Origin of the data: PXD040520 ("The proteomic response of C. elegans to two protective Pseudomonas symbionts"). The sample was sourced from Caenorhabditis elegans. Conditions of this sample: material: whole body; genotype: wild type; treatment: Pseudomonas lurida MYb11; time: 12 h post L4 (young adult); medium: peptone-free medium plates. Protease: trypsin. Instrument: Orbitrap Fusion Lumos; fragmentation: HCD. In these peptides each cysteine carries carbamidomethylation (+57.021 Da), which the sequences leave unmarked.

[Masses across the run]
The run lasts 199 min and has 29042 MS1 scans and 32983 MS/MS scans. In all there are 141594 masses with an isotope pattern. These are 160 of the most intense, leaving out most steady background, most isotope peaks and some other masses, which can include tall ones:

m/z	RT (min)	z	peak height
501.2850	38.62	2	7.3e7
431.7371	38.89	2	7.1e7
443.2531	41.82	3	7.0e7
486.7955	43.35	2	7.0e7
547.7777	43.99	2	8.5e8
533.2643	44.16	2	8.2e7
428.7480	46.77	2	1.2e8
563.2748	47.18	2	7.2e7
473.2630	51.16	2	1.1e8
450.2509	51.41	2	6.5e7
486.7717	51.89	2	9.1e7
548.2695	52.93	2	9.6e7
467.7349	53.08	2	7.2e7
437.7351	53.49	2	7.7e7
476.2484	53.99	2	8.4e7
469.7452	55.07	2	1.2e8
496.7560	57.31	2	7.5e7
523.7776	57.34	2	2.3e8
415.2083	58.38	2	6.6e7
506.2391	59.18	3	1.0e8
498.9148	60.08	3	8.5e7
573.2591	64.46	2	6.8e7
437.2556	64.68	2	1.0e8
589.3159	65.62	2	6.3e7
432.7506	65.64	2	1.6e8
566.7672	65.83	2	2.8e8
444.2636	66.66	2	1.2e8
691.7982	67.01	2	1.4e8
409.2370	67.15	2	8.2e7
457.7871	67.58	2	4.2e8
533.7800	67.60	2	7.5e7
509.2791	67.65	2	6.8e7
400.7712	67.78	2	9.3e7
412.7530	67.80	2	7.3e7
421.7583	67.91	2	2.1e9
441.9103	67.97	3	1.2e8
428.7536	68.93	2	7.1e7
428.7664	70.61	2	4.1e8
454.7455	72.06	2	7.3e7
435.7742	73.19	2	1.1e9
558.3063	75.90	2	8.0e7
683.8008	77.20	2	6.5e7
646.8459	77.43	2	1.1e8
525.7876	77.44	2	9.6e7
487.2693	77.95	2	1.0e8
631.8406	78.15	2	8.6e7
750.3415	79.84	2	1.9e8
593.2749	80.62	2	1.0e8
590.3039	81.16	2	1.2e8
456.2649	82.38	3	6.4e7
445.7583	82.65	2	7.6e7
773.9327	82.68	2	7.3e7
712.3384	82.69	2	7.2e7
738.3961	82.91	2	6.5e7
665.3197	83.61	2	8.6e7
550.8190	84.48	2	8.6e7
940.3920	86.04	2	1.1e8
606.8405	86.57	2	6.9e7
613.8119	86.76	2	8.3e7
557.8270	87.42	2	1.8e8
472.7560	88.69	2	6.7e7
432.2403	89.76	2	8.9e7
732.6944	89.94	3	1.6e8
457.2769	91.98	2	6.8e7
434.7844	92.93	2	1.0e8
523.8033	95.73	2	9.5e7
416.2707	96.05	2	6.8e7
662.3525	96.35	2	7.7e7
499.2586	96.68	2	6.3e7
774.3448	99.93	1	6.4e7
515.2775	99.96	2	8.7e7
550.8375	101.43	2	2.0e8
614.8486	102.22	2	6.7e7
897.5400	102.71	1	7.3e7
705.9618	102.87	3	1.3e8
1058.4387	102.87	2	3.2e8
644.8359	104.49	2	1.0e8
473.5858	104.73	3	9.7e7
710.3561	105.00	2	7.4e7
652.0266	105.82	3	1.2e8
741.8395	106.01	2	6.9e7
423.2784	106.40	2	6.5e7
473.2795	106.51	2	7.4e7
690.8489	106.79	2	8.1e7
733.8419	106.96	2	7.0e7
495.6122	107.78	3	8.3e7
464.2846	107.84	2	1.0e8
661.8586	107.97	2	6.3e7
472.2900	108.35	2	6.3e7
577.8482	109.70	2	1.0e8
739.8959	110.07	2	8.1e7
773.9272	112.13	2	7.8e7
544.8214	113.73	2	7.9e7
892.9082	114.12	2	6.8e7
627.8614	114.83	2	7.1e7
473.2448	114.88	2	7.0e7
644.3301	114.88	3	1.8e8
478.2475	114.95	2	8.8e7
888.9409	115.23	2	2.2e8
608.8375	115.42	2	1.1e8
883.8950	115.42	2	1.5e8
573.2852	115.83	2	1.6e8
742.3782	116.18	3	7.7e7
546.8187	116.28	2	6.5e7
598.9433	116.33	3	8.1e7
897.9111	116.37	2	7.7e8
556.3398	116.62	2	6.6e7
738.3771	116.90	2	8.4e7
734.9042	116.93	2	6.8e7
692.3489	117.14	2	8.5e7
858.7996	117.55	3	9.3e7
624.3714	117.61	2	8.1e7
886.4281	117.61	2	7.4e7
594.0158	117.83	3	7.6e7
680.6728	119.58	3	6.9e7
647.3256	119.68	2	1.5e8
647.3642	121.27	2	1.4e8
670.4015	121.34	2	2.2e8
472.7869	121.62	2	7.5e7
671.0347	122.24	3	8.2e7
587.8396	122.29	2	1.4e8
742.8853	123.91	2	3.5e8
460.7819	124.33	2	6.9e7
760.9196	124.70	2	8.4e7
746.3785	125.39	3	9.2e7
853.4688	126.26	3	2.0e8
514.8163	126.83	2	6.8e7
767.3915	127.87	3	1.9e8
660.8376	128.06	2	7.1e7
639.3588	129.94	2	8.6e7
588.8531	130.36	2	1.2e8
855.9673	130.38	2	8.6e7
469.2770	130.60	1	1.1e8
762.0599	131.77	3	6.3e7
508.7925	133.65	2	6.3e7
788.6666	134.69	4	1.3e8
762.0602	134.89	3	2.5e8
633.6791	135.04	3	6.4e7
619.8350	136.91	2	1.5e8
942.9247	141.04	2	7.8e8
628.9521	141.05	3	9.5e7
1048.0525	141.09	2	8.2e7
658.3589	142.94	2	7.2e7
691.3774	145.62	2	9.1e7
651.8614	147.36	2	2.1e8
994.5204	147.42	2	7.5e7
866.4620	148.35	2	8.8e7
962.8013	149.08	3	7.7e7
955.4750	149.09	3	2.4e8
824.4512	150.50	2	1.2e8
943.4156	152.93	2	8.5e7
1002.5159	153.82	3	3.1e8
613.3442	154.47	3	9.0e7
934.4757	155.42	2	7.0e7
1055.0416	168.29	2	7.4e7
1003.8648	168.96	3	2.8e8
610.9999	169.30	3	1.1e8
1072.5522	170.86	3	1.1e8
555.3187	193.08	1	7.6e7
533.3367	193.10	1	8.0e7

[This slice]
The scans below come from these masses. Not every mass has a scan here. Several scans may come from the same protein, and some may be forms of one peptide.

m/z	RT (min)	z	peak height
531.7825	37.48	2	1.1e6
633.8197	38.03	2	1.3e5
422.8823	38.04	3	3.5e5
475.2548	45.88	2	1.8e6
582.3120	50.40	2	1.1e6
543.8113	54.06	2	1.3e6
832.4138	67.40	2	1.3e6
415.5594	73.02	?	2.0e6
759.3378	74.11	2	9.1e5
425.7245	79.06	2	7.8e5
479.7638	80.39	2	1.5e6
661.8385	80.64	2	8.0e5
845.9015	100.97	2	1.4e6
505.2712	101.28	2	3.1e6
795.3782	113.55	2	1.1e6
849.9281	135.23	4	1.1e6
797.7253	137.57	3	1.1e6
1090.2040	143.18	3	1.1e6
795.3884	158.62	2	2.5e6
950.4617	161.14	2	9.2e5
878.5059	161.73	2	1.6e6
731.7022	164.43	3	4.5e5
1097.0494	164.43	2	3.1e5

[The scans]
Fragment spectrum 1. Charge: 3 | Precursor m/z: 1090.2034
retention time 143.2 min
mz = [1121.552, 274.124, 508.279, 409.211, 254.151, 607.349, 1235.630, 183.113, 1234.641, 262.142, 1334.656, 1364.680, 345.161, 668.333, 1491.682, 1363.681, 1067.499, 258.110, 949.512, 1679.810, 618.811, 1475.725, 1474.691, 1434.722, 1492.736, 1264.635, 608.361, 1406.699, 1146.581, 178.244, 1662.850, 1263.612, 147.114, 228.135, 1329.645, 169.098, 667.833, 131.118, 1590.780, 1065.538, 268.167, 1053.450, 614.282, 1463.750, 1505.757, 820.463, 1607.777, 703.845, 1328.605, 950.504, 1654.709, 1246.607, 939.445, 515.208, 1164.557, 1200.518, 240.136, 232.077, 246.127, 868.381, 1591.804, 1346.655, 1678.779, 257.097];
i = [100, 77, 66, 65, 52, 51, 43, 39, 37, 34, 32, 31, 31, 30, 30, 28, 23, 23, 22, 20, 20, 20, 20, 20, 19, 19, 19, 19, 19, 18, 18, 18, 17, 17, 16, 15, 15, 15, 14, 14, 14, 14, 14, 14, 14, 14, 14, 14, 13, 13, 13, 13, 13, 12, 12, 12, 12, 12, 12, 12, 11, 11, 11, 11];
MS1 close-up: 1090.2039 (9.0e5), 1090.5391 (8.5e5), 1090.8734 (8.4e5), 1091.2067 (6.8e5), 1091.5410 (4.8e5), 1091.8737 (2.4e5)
Ranking:
* ICAPAVNLLGHCDSVAVQEIGDENVVVFDK: 0.90
Interpreted peaks: y1 (147.114), int AP (169.098), int NL (228.135), int CA (232.077), int APA (240.136), a2 (246.127), int QE (258.110), y2 (262.142), int PAV (268.167), b2 (274.124), b3 (345.161), y3 (409.211), y4 (508.279), y5 (607.349), y7 (820.463), y8 (949.512), b20-H2O^2+ (1065.538), y10 (1121.552), y11 (1234.641), y23-NH3^2+ (1263.612), y12-NH3 (1346.655), y12 (1363.681), y12 isotope (1364.680), b14-NH3 (1491.682), b15 (1607.777)

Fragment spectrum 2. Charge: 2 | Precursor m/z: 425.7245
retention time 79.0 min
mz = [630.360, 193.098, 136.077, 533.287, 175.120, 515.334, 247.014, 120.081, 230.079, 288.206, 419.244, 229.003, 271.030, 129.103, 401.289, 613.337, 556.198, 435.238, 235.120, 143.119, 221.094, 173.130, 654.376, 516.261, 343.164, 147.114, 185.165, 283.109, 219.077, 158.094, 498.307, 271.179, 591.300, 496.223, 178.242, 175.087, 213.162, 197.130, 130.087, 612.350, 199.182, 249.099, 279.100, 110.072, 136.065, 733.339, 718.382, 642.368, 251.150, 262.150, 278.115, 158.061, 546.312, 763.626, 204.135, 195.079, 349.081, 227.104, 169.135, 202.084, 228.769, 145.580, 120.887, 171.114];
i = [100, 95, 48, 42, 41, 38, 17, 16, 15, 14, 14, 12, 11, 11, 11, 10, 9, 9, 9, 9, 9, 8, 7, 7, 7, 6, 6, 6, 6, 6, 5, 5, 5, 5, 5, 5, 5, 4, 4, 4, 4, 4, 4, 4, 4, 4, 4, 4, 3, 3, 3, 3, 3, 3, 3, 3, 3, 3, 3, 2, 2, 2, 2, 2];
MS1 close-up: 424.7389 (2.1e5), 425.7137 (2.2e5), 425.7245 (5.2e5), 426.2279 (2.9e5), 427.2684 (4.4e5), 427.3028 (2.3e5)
Ranking:
* GYDNLLR: 0.99
Interpreted peaks: immonium Y (136.077), y1-NH3 (158.094), y1 (175.120), a2 (193.098), int DN-CO (202.084), b2 (221.094), int DN (230.079), y2-NH3 (271.179), int YD (279.100), y2 (288.206), int DNL (343.164), y3 (401.289), y4-NH3 (498.307), y4 (515.334), y5-H2O (612.350), y5-NH3 (613.337), y5 (630.360)

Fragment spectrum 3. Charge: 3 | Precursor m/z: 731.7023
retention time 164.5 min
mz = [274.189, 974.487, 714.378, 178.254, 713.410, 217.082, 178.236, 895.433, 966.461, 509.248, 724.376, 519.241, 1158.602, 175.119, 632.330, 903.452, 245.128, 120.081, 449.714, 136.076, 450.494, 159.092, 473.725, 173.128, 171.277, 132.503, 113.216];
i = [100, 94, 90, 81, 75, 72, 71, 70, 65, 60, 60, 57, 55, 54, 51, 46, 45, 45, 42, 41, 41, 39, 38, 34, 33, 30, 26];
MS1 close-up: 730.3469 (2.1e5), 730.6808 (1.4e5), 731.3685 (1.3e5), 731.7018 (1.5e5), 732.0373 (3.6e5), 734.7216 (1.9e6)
Ranking:
* SEFSGEILTAAINEVIENEK: 0.90
Interpreted peaks: immonium F (120.081), b2 (217.082), y4 (519.241), y5 (632.330), y6-NH3 (714.378), y8 (974.487), y10 (1158.602)

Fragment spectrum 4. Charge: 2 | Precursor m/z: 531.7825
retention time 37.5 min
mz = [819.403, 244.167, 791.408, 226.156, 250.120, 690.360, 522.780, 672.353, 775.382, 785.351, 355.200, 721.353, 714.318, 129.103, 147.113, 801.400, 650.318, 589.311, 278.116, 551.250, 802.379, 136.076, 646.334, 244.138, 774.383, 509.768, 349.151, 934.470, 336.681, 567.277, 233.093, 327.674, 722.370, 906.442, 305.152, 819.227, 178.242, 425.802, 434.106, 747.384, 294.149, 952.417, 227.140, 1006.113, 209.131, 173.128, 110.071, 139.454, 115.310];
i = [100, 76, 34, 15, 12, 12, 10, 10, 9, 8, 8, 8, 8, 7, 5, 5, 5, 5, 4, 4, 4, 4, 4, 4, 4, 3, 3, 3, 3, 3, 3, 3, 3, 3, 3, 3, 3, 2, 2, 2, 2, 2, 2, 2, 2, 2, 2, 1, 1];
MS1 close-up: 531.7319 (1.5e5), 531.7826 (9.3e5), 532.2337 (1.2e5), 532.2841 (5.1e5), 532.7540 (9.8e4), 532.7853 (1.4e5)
Ranking:
* RFSPTTEPK: 0.99
Interpreted peaks: y1-H2O (129.103), y1 (147.113), y2-H2O (226.156), y2-NH3 (227.140), y2 (244.167), y6-H2O^2+ (327.674), y6^2+ (336.681), y3-H2O (355.200), prec-H2O^2+ (522.780), b5 (589.311), y6 (672.353), b6 (690.360), a7 (791.408), b7-H2O (801.400), b7-NH3 (802.379), b7 (819.403)
Likely also present: NYAYGEAM(+15.99)K, 2+, precursor 531.73. Ions: b2 (278.116), y2 (294.149), b3 (349.151), y5 (551.250), y6 (714.318), y7 (785.351)

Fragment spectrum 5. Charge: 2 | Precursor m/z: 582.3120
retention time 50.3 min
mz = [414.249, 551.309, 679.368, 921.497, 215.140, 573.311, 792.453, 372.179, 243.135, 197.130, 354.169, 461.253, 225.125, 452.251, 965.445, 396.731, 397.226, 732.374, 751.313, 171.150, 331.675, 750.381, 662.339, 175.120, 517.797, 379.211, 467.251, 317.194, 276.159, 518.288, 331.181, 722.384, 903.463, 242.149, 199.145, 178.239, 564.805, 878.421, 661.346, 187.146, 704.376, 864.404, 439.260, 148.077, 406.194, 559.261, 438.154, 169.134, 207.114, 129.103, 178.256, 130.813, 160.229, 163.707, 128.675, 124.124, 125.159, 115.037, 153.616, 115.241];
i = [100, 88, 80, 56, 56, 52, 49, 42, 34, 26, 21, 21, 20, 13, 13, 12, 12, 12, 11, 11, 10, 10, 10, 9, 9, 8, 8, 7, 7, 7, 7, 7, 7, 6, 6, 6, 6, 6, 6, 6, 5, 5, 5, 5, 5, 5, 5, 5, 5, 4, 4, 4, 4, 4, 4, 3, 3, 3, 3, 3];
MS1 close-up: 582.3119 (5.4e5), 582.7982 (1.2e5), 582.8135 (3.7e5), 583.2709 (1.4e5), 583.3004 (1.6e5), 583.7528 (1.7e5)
Ranking:
* ELEIQHPAAR: 0.99
Interpreted peaks: y1 (175.120), a2 (215.140), b2-H2O (225.125), b2 (243.135), y5^2+ (276.159), y3 (317.194), y6-NH3^2+ (331.675), b3-H2O (354.169), b3 (372.179), int IQH (379.211), y7^2+ (396.731), y4-NH3 (397.226), y4 (414.249), y8-H2O^2+ (452.251), y8^2+ (461.253), b4-H2O (467.251), y9^2+ (517.797), y5 (551.309), prec-H2O^2+ (573.311), y6-NH3 (662.339), y6 (679.368), a6 (722.384), b6-H2O (732.374), b6 (750.381), y7 (792.453), y8 (921.497)

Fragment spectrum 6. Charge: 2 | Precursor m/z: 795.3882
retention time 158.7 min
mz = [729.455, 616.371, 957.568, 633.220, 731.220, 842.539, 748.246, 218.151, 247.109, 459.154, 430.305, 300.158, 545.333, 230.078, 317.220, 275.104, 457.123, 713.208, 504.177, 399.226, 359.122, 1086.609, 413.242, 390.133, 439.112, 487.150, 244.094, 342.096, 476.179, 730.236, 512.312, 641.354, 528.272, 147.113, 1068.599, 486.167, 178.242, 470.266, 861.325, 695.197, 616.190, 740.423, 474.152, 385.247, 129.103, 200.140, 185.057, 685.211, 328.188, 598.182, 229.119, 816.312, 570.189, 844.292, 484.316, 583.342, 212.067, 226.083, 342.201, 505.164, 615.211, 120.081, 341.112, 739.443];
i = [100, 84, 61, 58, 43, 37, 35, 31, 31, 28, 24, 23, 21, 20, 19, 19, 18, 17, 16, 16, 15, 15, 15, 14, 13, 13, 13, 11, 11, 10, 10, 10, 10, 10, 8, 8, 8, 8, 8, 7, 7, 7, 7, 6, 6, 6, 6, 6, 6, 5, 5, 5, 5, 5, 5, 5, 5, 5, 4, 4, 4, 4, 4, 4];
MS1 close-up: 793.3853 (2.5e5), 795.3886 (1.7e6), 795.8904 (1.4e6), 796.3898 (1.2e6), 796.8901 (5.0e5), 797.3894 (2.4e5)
Ranking:
* (-17.03)-QYDNEDIIADLVAK: 0.99
Interpreted peaks: y1-H2O (129.103), y1 (147.113), y2-H2O (200.140), y2 (218.151), int NE-H2O (226.083), int DI (229.119), int DN (230.078), int NE (244.094), a2 (247.109), b2 (275.104), int IAD (300.158), y3 (317.220), int DLV (328.188), int DNE-H2O (341.112), int DNE (359.122), b3 (390.133), int ADLV (399.226), int DIIA (413.242), y4 (430.305), int DNED (474.152), a4 (476.179), b4-H2O (486.167), b4-NH3 (487.150), b4 (504.177), y5 (545.333), b5-H2O (615.211), b5-NH3 (616.190), y6 (616.371), b5 (633.220), y7 (729.455), b6-H2O (730.236), b6-NH3 (731.220), b6 (748.246), y8 (842.539), b7 (861.325), y9 (957.568), y10-H2O (1068.599), y10 (1086.609)

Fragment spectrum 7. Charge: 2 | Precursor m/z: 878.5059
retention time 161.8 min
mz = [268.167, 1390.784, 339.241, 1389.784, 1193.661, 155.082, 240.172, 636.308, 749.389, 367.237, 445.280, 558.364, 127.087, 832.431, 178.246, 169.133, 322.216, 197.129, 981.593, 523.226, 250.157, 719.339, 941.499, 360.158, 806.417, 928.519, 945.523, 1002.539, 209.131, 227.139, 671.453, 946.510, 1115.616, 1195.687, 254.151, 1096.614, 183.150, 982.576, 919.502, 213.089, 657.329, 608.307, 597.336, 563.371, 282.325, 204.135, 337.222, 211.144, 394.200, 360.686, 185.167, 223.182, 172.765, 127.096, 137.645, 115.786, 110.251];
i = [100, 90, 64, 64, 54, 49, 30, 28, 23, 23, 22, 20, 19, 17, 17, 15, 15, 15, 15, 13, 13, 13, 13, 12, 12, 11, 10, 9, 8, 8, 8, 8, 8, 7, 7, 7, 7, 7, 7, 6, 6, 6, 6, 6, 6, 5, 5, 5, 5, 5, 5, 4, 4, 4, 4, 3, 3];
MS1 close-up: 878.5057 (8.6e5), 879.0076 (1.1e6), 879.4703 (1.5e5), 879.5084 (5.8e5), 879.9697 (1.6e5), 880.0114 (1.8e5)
Ranking:
* GPLVPVPDFYIIGLAGK: 0.99
Interpreted peaks: a2 (127.087), b2 (155.082), int VP-CO (169.133), int PL-CO (183.150), int VP (197.129), y2 (204.135), int PL (211.144), int PD (213.089), a3 (240.172), b3-H2O (250.157), b3 (268.167), a4 (339.241), int PDF (360.158), b4 (367.237), y5 (445.280), int PDFY (523.226), y6 (558.364), y11^2+ (597.336), int PDFYI (636.308), y7 (671.453), int PDFYII (749.389), y9 (981.593), y10 (1096.614), y11 (1193.661), y13 (1389.784), y13 isotope (1390.784)

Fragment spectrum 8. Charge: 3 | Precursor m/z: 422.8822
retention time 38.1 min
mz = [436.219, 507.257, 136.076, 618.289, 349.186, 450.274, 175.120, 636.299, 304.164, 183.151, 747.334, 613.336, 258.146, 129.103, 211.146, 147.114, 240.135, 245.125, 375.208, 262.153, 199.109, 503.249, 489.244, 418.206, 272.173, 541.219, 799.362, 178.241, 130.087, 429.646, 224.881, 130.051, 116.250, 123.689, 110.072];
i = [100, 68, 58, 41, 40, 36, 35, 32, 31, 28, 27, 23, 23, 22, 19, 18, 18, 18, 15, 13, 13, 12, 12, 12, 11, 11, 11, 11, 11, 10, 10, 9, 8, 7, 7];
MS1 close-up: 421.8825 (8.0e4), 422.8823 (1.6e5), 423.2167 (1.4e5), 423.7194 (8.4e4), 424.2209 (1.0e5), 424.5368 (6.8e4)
Ranking:
* EKPIYEASSSR: 0.99
Interpreted peaks: immonium Y (136.076), y1 (175.120), int PI-CO (183.151), int PI (211.146), b2-H2O (240.135), y2-NH3 (245.125), b2 (258.146), y2 (262.153), y3 (349.186), y4-H2O (418.206), y4 (436.219), b4-H2O (450.274), y5-H2O (489.244), b9^2+ (503.249), y5 (507.257), b5-H2O (613.336), y6-H2O (618.289), y6 (636.299), y7 (799.362)

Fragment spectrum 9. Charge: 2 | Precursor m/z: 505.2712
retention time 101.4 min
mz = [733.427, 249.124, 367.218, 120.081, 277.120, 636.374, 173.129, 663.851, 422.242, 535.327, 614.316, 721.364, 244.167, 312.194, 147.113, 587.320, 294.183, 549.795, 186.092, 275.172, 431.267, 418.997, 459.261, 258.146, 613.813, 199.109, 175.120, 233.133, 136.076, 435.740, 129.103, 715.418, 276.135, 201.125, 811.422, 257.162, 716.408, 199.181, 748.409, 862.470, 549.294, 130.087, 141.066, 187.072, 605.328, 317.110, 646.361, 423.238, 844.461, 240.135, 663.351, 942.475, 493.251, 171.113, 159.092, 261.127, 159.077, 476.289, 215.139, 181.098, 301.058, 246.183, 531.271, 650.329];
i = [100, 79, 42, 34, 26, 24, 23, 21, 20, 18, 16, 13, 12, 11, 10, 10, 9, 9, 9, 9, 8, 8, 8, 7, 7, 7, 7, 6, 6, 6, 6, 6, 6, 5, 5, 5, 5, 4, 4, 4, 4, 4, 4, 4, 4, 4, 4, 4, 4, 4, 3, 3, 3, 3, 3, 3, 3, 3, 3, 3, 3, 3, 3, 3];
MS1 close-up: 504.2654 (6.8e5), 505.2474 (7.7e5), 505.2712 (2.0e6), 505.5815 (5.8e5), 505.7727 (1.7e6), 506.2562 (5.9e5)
Ranking:
* FEPTLFQK: 0.99
Interpreted peaks: immonium F (120.081), y1-H2O (129.103), y1-NH3 (130.087), y1 (147.113), int PT-CO (171.113), int PT-H2O (181.098), int PT (199.109), int TL (215.139), a2 (249.124), y2-H2O (257.162), y2-NH3 (258.146), y2 (275.172), int FQ (276.135), b2 (277.120), int PTL-H2O (294.183), int PTL (312.194), y6^2+ (367.218), y3 (422.242), int PTLF (459.261), y4 (535.327), int PTLFQ (587.320), y5 (636.374), y6-H2O (715.418), y6-NH3 (716.408), y6 (733.427), y7-H2O (844.461), y7 (862.470)

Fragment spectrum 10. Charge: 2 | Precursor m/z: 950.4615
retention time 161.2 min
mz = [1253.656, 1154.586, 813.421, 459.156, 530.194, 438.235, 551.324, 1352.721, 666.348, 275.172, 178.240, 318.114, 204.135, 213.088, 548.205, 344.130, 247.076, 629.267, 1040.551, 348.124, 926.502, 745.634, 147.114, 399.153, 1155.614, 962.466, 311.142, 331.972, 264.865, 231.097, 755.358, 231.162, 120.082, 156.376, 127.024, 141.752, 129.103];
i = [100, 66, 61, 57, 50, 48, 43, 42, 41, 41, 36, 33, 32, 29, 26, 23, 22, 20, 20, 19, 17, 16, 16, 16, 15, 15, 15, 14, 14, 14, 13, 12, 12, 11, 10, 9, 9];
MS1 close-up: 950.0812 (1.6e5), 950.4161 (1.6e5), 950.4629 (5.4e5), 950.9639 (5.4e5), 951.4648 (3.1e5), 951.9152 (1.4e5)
Ranking:
* ETMDAVVNNIFDLYAGK: 0.99
Interpreted peaks: immonium F (120.082), y1-H2O (129.103), y1 (147.114), y2 (204.135), b2-H2O (213.088), b2 (231.097), int MD (247.076), y3 (275.172), int MDA (318.114), b3-H2O (344.130), int TMD (348.124), y4 (438.235), b4-H2O (459.156), b5-H2O (530.194), b5 (548.205), y5 (551.324), b6-H2O (629.267), y6 (666.348), y7 (813.421), y8 (926.502), y9 (1040.551), y10 (1154.586), y11 (1253.656), y12 (1352.721)

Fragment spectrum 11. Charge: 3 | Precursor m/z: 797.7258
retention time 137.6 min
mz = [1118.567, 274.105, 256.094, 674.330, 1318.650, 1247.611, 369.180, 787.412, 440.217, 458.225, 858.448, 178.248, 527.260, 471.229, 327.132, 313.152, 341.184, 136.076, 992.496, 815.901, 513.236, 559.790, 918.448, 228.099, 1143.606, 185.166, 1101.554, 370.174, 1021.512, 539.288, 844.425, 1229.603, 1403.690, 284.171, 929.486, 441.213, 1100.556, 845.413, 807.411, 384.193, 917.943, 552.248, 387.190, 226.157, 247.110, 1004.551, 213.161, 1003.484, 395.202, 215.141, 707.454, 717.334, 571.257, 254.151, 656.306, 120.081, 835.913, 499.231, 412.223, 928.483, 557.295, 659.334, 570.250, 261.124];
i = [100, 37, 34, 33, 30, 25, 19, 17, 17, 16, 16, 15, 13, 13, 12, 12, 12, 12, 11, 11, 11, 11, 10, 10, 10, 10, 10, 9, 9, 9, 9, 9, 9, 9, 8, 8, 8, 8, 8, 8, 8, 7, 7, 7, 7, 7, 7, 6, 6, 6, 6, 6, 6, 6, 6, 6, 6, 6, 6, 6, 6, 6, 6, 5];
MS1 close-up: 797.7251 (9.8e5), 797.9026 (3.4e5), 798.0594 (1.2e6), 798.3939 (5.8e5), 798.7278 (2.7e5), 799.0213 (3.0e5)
Ranking:
* DGTIAVFGPSQAEPYAIFNEHK: 0.99
Interpreted peaks: immonium F (120.081), immonium Y (136.076), int TI (215.141), b3-H2O (256.094), int PY (261.124), b3 (274.105), y2 (284.171), int PSQ (313.152), b4-H2O (369.180), int GPSQ (370.174), int PSQA (384.193), b4 (387.190), y3-H2O (395.202), b5-H2O (440.217), b5 (458.225), int PSQAE (513.236), y4 (527.260), b6-H2O (539.288), b6 (557.295), y9^2+ (559.790), y5 (674.330), y6 (787.412), y14^2+ (815.901), b9 (858.448), y16^2+ (917.943), y16^2+ isotope (918.448), y8 (1021.512), y9-H2O (1100.556), y9-H2O isotope (1101.554), y9 (1118.567), y10-H2O (1229.603), y10 (1247.611), y11 (1318.650)

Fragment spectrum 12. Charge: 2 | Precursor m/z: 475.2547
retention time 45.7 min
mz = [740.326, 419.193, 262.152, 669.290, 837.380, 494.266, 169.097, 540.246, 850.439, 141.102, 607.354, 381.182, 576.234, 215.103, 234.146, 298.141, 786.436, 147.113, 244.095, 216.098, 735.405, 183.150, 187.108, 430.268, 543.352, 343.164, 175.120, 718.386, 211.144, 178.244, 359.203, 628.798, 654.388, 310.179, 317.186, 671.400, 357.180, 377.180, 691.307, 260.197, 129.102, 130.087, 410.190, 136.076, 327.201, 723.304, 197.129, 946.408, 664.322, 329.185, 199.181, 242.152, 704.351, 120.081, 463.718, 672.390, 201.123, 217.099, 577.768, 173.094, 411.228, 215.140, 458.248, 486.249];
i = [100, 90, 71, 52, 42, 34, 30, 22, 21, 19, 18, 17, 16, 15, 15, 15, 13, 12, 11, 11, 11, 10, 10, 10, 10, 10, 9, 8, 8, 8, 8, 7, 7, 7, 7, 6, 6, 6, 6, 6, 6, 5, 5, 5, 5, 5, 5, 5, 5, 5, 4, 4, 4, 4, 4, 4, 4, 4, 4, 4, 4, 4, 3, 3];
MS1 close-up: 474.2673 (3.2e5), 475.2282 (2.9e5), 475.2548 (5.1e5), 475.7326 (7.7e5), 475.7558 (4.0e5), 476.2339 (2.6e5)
Ranking:
* VDQIIM(+15.99)SK: 0.99
Interpreted peaks: y1-H2O (129.102), y1-NH3 (130.087), y1 (147.113), a2 (187.108), b2 (215.103), y2 (234.146), y3-CH4SO (317.186), b3 (343.164), int DQI (357.180), y6-H2O^2+ (359.203), y3 (381.182), y4-CH4SO (430.268), y4 (494.266), y5-CH4SO (543.352), y5 (607.354), y6-NH3 (718.386), y6 (735.405), y7-CH4SO (786.436), y7 (850.439)
Likely also present: LPAEYDSR, 2+, precursor 475.73. Ions: y1 (175.120), b2 (211.144), y2 (262.152), y3 (377.180), b4 (411.228), y4 (540.246), y5 (669.290), y6 (740.326), y7 (837.380)

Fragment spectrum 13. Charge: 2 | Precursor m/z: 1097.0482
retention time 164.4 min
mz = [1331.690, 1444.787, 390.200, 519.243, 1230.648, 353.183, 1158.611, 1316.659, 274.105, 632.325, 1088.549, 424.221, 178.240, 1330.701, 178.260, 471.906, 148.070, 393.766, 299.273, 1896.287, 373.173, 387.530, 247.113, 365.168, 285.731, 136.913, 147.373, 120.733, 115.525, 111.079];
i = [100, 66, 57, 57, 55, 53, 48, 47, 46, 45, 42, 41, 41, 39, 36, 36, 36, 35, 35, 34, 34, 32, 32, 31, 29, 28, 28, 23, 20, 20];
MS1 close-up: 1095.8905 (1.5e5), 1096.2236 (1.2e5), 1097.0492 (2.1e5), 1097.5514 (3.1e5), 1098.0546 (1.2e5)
Same neutral mass as scan 3, in a different charge state and at about the same time. The peaks in common include scan 3's y4, y5 and y10.
Ranking:
* SEFSGEILTAAINEVIENEK: 0.90
Interpreted peaks: int SGE (274.105), y3-NH3 (373.173), y3 (390.200), y4 (519.243), y5 (632.325), prec-NH3^2+ (1088.549), y10 (1158.611), b13-NH3 (1316.659), y12 (1330.701)

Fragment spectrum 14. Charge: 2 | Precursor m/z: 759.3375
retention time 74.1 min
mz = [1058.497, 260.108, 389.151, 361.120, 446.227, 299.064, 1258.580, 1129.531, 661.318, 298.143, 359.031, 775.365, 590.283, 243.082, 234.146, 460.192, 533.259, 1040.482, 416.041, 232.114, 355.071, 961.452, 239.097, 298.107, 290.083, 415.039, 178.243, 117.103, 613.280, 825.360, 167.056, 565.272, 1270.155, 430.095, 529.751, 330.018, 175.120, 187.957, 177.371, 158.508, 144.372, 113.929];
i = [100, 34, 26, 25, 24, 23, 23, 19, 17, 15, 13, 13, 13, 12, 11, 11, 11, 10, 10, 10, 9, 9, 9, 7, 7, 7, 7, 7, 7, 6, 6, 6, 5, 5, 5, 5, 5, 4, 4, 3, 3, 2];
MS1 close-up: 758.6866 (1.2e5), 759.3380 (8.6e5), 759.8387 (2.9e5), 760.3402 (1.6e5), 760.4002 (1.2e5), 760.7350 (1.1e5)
Ranking:
* VCEAPWNAGSPDSK: 0.99
Interpreted peaks: a2 (232.114), y2 (234.146), b2 (260.108), int CE (290.083), int EAP (298.143), int CEA (361.120), b3 (389.151), y4 (446.227), b4 (460.192), y10^2+ (529.751), y5 (533.259), y11^2+ (565.272), y6 (590.283), int PWNAGS (613.280), y7 (661.318), y8 (775.365), y9 (961.452), y10-H2O (1040.482), y10 (1058.497), y11 (1129.531), y12 (1258.580)

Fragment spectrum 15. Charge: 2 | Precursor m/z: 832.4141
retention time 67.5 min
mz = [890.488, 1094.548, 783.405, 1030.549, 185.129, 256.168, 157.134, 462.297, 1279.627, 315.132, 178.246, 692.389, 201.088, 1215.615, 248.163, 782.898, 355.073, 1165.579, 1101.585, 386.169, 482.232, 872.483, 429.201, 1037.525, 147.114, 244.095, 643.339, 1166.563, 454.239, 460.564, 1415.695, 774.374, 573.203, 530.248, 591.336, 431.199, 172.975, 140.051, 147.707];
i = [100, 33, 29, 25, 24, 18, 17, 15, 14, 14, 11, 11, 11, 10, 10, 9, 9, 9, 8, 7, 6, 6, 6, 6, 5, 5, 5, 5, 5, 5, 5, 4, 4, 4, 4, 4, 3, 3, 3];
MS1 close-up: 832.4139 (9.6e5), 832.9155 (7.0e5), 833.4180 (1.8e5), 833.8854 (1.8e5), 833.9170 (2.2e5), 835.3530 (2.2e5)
Ranking:
* AIAENAGM(+15.99)PTTETLTK: 0.99
Interpreted peaks: y1 (147.114), a2 (157.134), b2 (185.129), int AE (201.088), int EN (244.095), y2 (248.163), b3 (256.168), int AEN (315.132), int AENA (386.169), int PTTE (429.201), y4 (462.297), b5-NH3 (482.232), int PTTET (530.248), y5 (591.336), y6 (692.389), y8-H2O (872.483), y8 (890.488), y10-CH4SO (1030.549), y9 (1037.525), y10 (1094.548), y11-CH4SO (1101.585), y11 (1165.579), y12 (1279.627)

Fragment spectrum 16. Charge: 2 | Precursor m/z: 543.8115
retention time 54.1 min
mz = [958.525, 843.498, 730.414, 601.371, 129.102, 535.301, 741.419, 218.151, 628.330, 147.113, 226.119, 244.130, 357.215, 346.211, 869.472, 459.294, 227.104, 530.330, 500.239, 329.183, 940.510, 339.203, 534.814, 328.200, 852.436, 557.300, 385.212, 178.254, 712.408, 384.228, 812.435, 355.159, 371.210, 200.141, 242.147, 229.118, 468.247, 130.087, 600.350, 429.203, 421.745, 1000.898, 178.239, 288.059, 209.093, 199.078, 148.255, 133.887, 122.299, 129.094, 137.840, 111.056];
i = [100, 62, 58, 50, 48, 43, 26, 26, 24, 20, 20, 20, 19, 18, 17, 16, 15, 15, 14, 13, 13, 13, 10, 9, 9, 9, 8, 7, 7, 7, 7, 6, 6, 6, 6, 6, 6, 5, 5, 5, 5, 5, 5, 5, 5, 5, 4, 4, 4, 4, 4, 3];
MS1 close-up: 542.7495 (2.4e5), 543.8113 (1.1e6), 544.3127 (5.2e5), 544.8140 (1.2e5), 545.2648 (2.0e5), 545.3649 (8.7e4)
Ranking:
* KDIEAALQAK: 0.99
Interpreted peaks: y1-H2O (129.102), y1-NH3 (130.087), y1 (147.113), y2-H2O (200.141), y2 (218.151), b2-H2O (226.119), b2-NH3 (227.104), int DI (229.118), b2 (244.130), y3-H2O (328.200), y3-NH3 (329.183), b3-H2O (339.203), y3 (346.211), b3 (357.215), b7^2+ (371.210), int AALQ (384.228), int IEAA (385.212), int DIEA (429.203), y4 (459.294), b4-H2O (468.247), y5 (530.330), prec-H2O^2+ (534.814), prec-NH3^2+ (535.301), b5 (557.300), y6 (601.371), b6 (628.330), y7-H2O (712.408), y7 (730.414), b7 (741.419), y8 (843.498), b8-NH3 (852.436), b8 (869.472), b9 (940.510), y9 (958.525)

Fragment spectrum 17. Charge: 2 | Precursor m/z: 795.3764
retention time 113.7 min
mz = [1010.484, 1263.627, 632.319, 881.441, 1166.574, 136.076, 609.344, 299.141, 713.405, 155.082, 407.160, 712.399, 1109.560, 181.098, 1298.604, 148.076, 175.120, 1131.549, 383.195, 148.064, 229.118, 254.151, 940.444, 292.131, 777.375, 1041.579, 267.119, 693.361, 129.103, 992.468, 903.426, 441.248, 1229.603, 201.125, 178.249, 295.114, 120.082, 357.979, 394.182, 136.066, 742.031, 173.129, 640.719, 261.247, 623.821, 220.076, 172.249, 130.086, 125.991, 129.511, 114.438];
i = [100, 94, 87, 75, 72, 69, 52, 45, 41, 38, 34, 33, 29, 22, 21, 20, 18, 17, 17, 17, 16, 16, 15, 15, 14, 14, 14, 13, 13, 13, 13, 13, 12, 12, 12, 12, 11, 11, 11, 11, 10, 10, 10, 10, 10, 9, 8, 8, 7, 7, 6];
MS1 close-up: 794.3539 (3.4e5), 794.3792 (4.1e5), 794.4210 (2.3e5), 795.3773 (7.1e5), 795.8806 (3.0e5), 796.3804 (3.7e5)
Ranking:
* YYPGVESTFEIER: 0.99
Interpreted peaks: immonium F (120.082), immonium Y (136.076), int PG (155.082), y1 (175.120), int VE-CO (201.125), int VE (229.118), int PGV (254.151), a2 (299.141), int PGVE (383.195), y11^2+ (632.319), y5 (693.361), y6-NH3 (777.375), y7 (881.441), y8-H2O (992.468), y8 (1010.484), y9 (1109.560), y10 (1166.574), y11 (1263.627)

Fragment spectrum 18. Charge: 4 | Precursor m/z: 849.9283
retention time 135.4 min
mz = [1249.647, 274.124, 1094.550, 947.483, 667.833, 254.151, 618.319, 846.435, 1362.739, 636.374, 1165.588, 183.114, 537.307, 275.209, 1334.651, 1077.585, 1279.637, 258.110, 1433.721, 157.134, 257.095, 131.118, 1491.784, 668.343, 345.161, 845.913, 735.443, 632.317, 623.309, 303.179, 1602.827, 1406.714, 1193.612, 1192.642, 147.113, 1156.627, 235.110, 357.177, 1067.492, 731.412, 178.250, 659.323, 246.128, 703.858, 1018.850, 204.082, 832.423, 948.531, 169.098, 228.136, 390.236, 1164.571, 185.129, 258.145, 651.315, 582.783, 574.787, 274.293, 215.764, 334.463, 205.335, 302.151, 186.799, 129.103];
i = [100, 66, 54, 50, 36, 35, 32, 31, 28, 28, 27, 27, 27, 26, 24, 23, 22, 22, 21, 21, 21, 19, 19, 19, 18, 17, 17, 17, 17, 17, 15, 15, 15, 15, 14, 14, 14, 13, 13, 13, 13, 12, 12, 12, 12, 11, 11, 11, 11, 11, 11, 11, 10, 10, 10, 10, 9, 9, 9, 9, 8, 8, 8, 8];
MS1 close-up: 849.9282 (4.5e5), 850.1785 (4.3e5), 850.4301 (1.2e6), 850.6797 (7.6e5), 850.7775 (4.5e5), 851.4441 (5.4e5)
Relative to scan 1, this peptide measures about 128.10 Da heavier. Recurring here: scan 1's b2, b3 and y1. Shifted by that mass: that scan's y2 to 390.236 (y3 here), y3 to 537.307 (y4 here), y4 to 636.374 (y5 here), y5 to 735.443 (y6 here), y10 to 1249.647 (y11 here).
Ranking:
* ICAPAVNLLGHCDSVAVQEIGDENVVVFDKK: 0.90
Interpreted peaks: y1-H2O (129.103), y1 (147.113), int AP (169.098), int NL (228.136), a2 (246.128), int QE (258.110), int SVA (258.145), b2 (274.124), y2 (275.209), b3 (345.161), int VQE (357.177), y3 (390.236), y4 (537.307), y5 (636.374), y6 (735.443), y11 (1249.647), y23^2+ (1279.637), y12 (1362.739), y26-H2O^2+ (1433.721), y13 (1491.784)

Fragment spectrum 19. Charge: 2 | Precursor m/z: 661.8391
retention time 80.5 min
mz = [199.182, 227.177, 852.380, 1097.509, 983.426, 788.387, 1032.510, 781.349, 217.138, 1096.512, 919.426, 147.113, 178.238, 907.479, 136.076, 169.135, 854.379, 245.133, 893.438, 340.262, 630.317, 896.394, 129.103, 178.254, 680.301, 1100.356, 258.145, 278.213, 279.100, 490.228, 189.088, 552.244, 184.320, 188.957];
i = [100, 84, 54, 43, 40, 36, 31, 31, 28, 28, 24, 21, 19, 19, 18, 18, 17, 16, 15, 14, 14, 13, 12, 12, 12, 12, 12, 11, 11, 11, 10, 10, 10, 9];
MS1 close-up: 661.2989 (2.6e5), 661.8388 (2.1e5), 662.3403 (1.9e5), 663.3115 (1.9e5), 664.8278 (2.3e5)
Ranking:
* IIIMATEM(+15.99)QEK: 0.99
Interpreted peaks: y1-H2O (129.103), y1 (147.113), a2 (199.182), int IM-CO (217.138), b2 (227.177), int IM (245.133), y2-H2O (258.145), b3 (340.262), y5 (680.301), y6 (781.349), y7-CH4SO (788.387), y7 (852.380), y8-CH4SO (919.426), y8 (983.426), y9-CH4SO (1032.510), y9 (1096.512)

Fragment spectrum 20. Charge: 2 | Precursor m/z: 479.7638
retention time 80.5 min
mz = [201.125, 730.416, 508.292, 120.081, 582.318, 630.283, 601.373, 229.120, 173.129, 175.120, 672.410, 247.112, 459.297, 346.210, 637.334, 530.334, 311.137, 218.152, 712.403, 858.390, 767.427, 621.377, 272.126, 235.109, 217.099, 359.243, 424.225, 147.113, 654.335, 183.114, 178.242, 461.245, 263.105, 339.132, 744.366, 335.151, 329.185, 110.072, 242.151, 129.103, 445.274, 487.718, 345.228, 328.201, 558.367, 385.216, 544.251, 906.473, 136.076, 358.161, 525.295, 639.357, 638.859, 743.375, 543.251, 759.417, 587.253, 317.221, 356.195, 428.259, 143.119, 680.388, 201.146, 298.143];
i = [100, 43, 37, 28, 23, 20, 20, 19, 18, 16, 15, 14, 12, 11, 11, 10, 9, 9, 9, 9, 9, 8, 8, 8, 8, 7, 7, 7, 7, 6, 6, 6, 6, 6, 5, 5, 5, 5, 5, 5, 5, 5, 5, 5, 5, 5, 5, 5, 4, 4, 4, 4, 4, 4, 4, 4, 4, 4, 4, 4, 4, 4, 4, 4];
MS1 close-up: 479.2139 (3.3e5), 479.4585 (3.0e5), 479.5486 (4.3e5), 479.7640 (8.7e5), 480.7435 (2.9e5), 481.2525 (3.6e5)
Compared with scan 16, this peptide measures about 128.10 Da lighter. Recurring here: that scan's y1, y2, y3, y4, y5, y6 and y7. Moved by the same mass: that scan's b3 to 229.120 (b2 here).
Ranking:
* DIEAALQAK: 0.99
Interpreted peaks: y1-H2O (129.103), y1 (147.113), a2 (201.125), y2 (218.152), b2 (229.120), int EAA (272.126), y3-H2O (328.201), y3-NH3 (329.185), y3 (346.210), b3 (358.161), y4 (459.297), y5 (530.334), y6 (601.373), y7-H2O (712.403), y7 (730.416)

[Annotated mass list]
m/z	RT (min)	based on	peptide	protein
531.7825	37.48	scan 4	RFSPTTEPK	gpx-2
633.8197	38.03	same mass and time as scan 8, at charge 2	EKPIYEASSSR	deps-1
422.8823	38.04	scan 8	EKPIYEASSSR	deps-1
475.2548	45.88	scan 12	VDQIIM(+15.99)SK	cct-8
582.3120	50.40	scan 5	ELEIQHPAAR	cct-8
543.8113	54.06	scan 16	KDIEAALQAK	gpx-2
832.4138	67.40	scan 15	AIAENAGM(+15.99)PTTETLTK	cct-8
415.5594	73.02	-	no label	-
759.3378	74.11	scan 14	VCEAPWNAGSPDSK	deps-1
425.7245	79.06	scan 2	GYDNLLR	ugt-58
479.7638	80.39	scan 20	DIEAALQAK	gpx-2
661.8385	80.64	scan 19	IIIMATEM(+15.99)QEK	cct-8
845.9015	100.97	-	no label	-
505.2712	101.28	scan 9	FEPTLFQK	gpx-2 (or a close relative)
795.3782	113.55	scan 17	YYPGVESTFEIER	ugt-58
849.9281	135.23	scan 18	ICAPAVNLLGHCDSVAVQEIGDENVVVFDKK	cct-8
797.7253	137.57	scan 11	DGTIAVFGPSQAEPYAIFNEHK	ufd-3
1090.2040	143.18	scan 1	ICAPAVNLLGHCDSVAVQEIGDENVVVFDK	cct-8
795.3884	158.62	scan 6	(-17.03)-QYDNEDIIADLVAK	cct-8
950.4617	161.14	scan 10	ETMDAVVNNIFDLYAGK	cct-8
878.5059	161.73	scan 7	GPLVPVPDFYIIGLAGK	ufd-3
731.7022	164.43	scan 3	SEFSGEILTAAINEVIENEK	ugt-58
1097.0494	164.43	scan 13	SEFSGEILTAAINEVIENEK	ugt-58

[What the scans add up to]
- Scans 1, 5, 6, 10, 12, 15, 18 and 19: 8 peptides of T-complex protein 1 subunit theta (cct-8, Q9N358). These scans cover residues 74-94, 171-184, 336-366, 451-466, 486-502 and 519-526 of its 548 residues.
- Scans 2, 3, 13 and 17: 3 peptides of Putative UDP-glucuronosyltransferase ugt-58 (ugt-58, Q20086). These scans cover residues 230-242, 392-398 and 411-430 of its 533 residues.
- Scans 4, 9, 16 and 20: 4 peptides of Glutathione peroxidase 2 (gpx-2, O62327). These scans cover residues 89-96, 141-149 and 153-162 of its 163 residues. 1 of the peptides could also come from a close relative.
- Scans 7 and 11: 2 peptides of Ubiquitin fusion degradation protein 3 homolog (ufd-3, G5EES6). These scans cover residues 96-117 and 585-601 of its 860 residues.
- Scans 8 and 14: 2 peptides of P-granule-associated protein deps-1 (deps-1, Q9N303). These scans cover residues 106-116 and 195-208 of its 619 residues.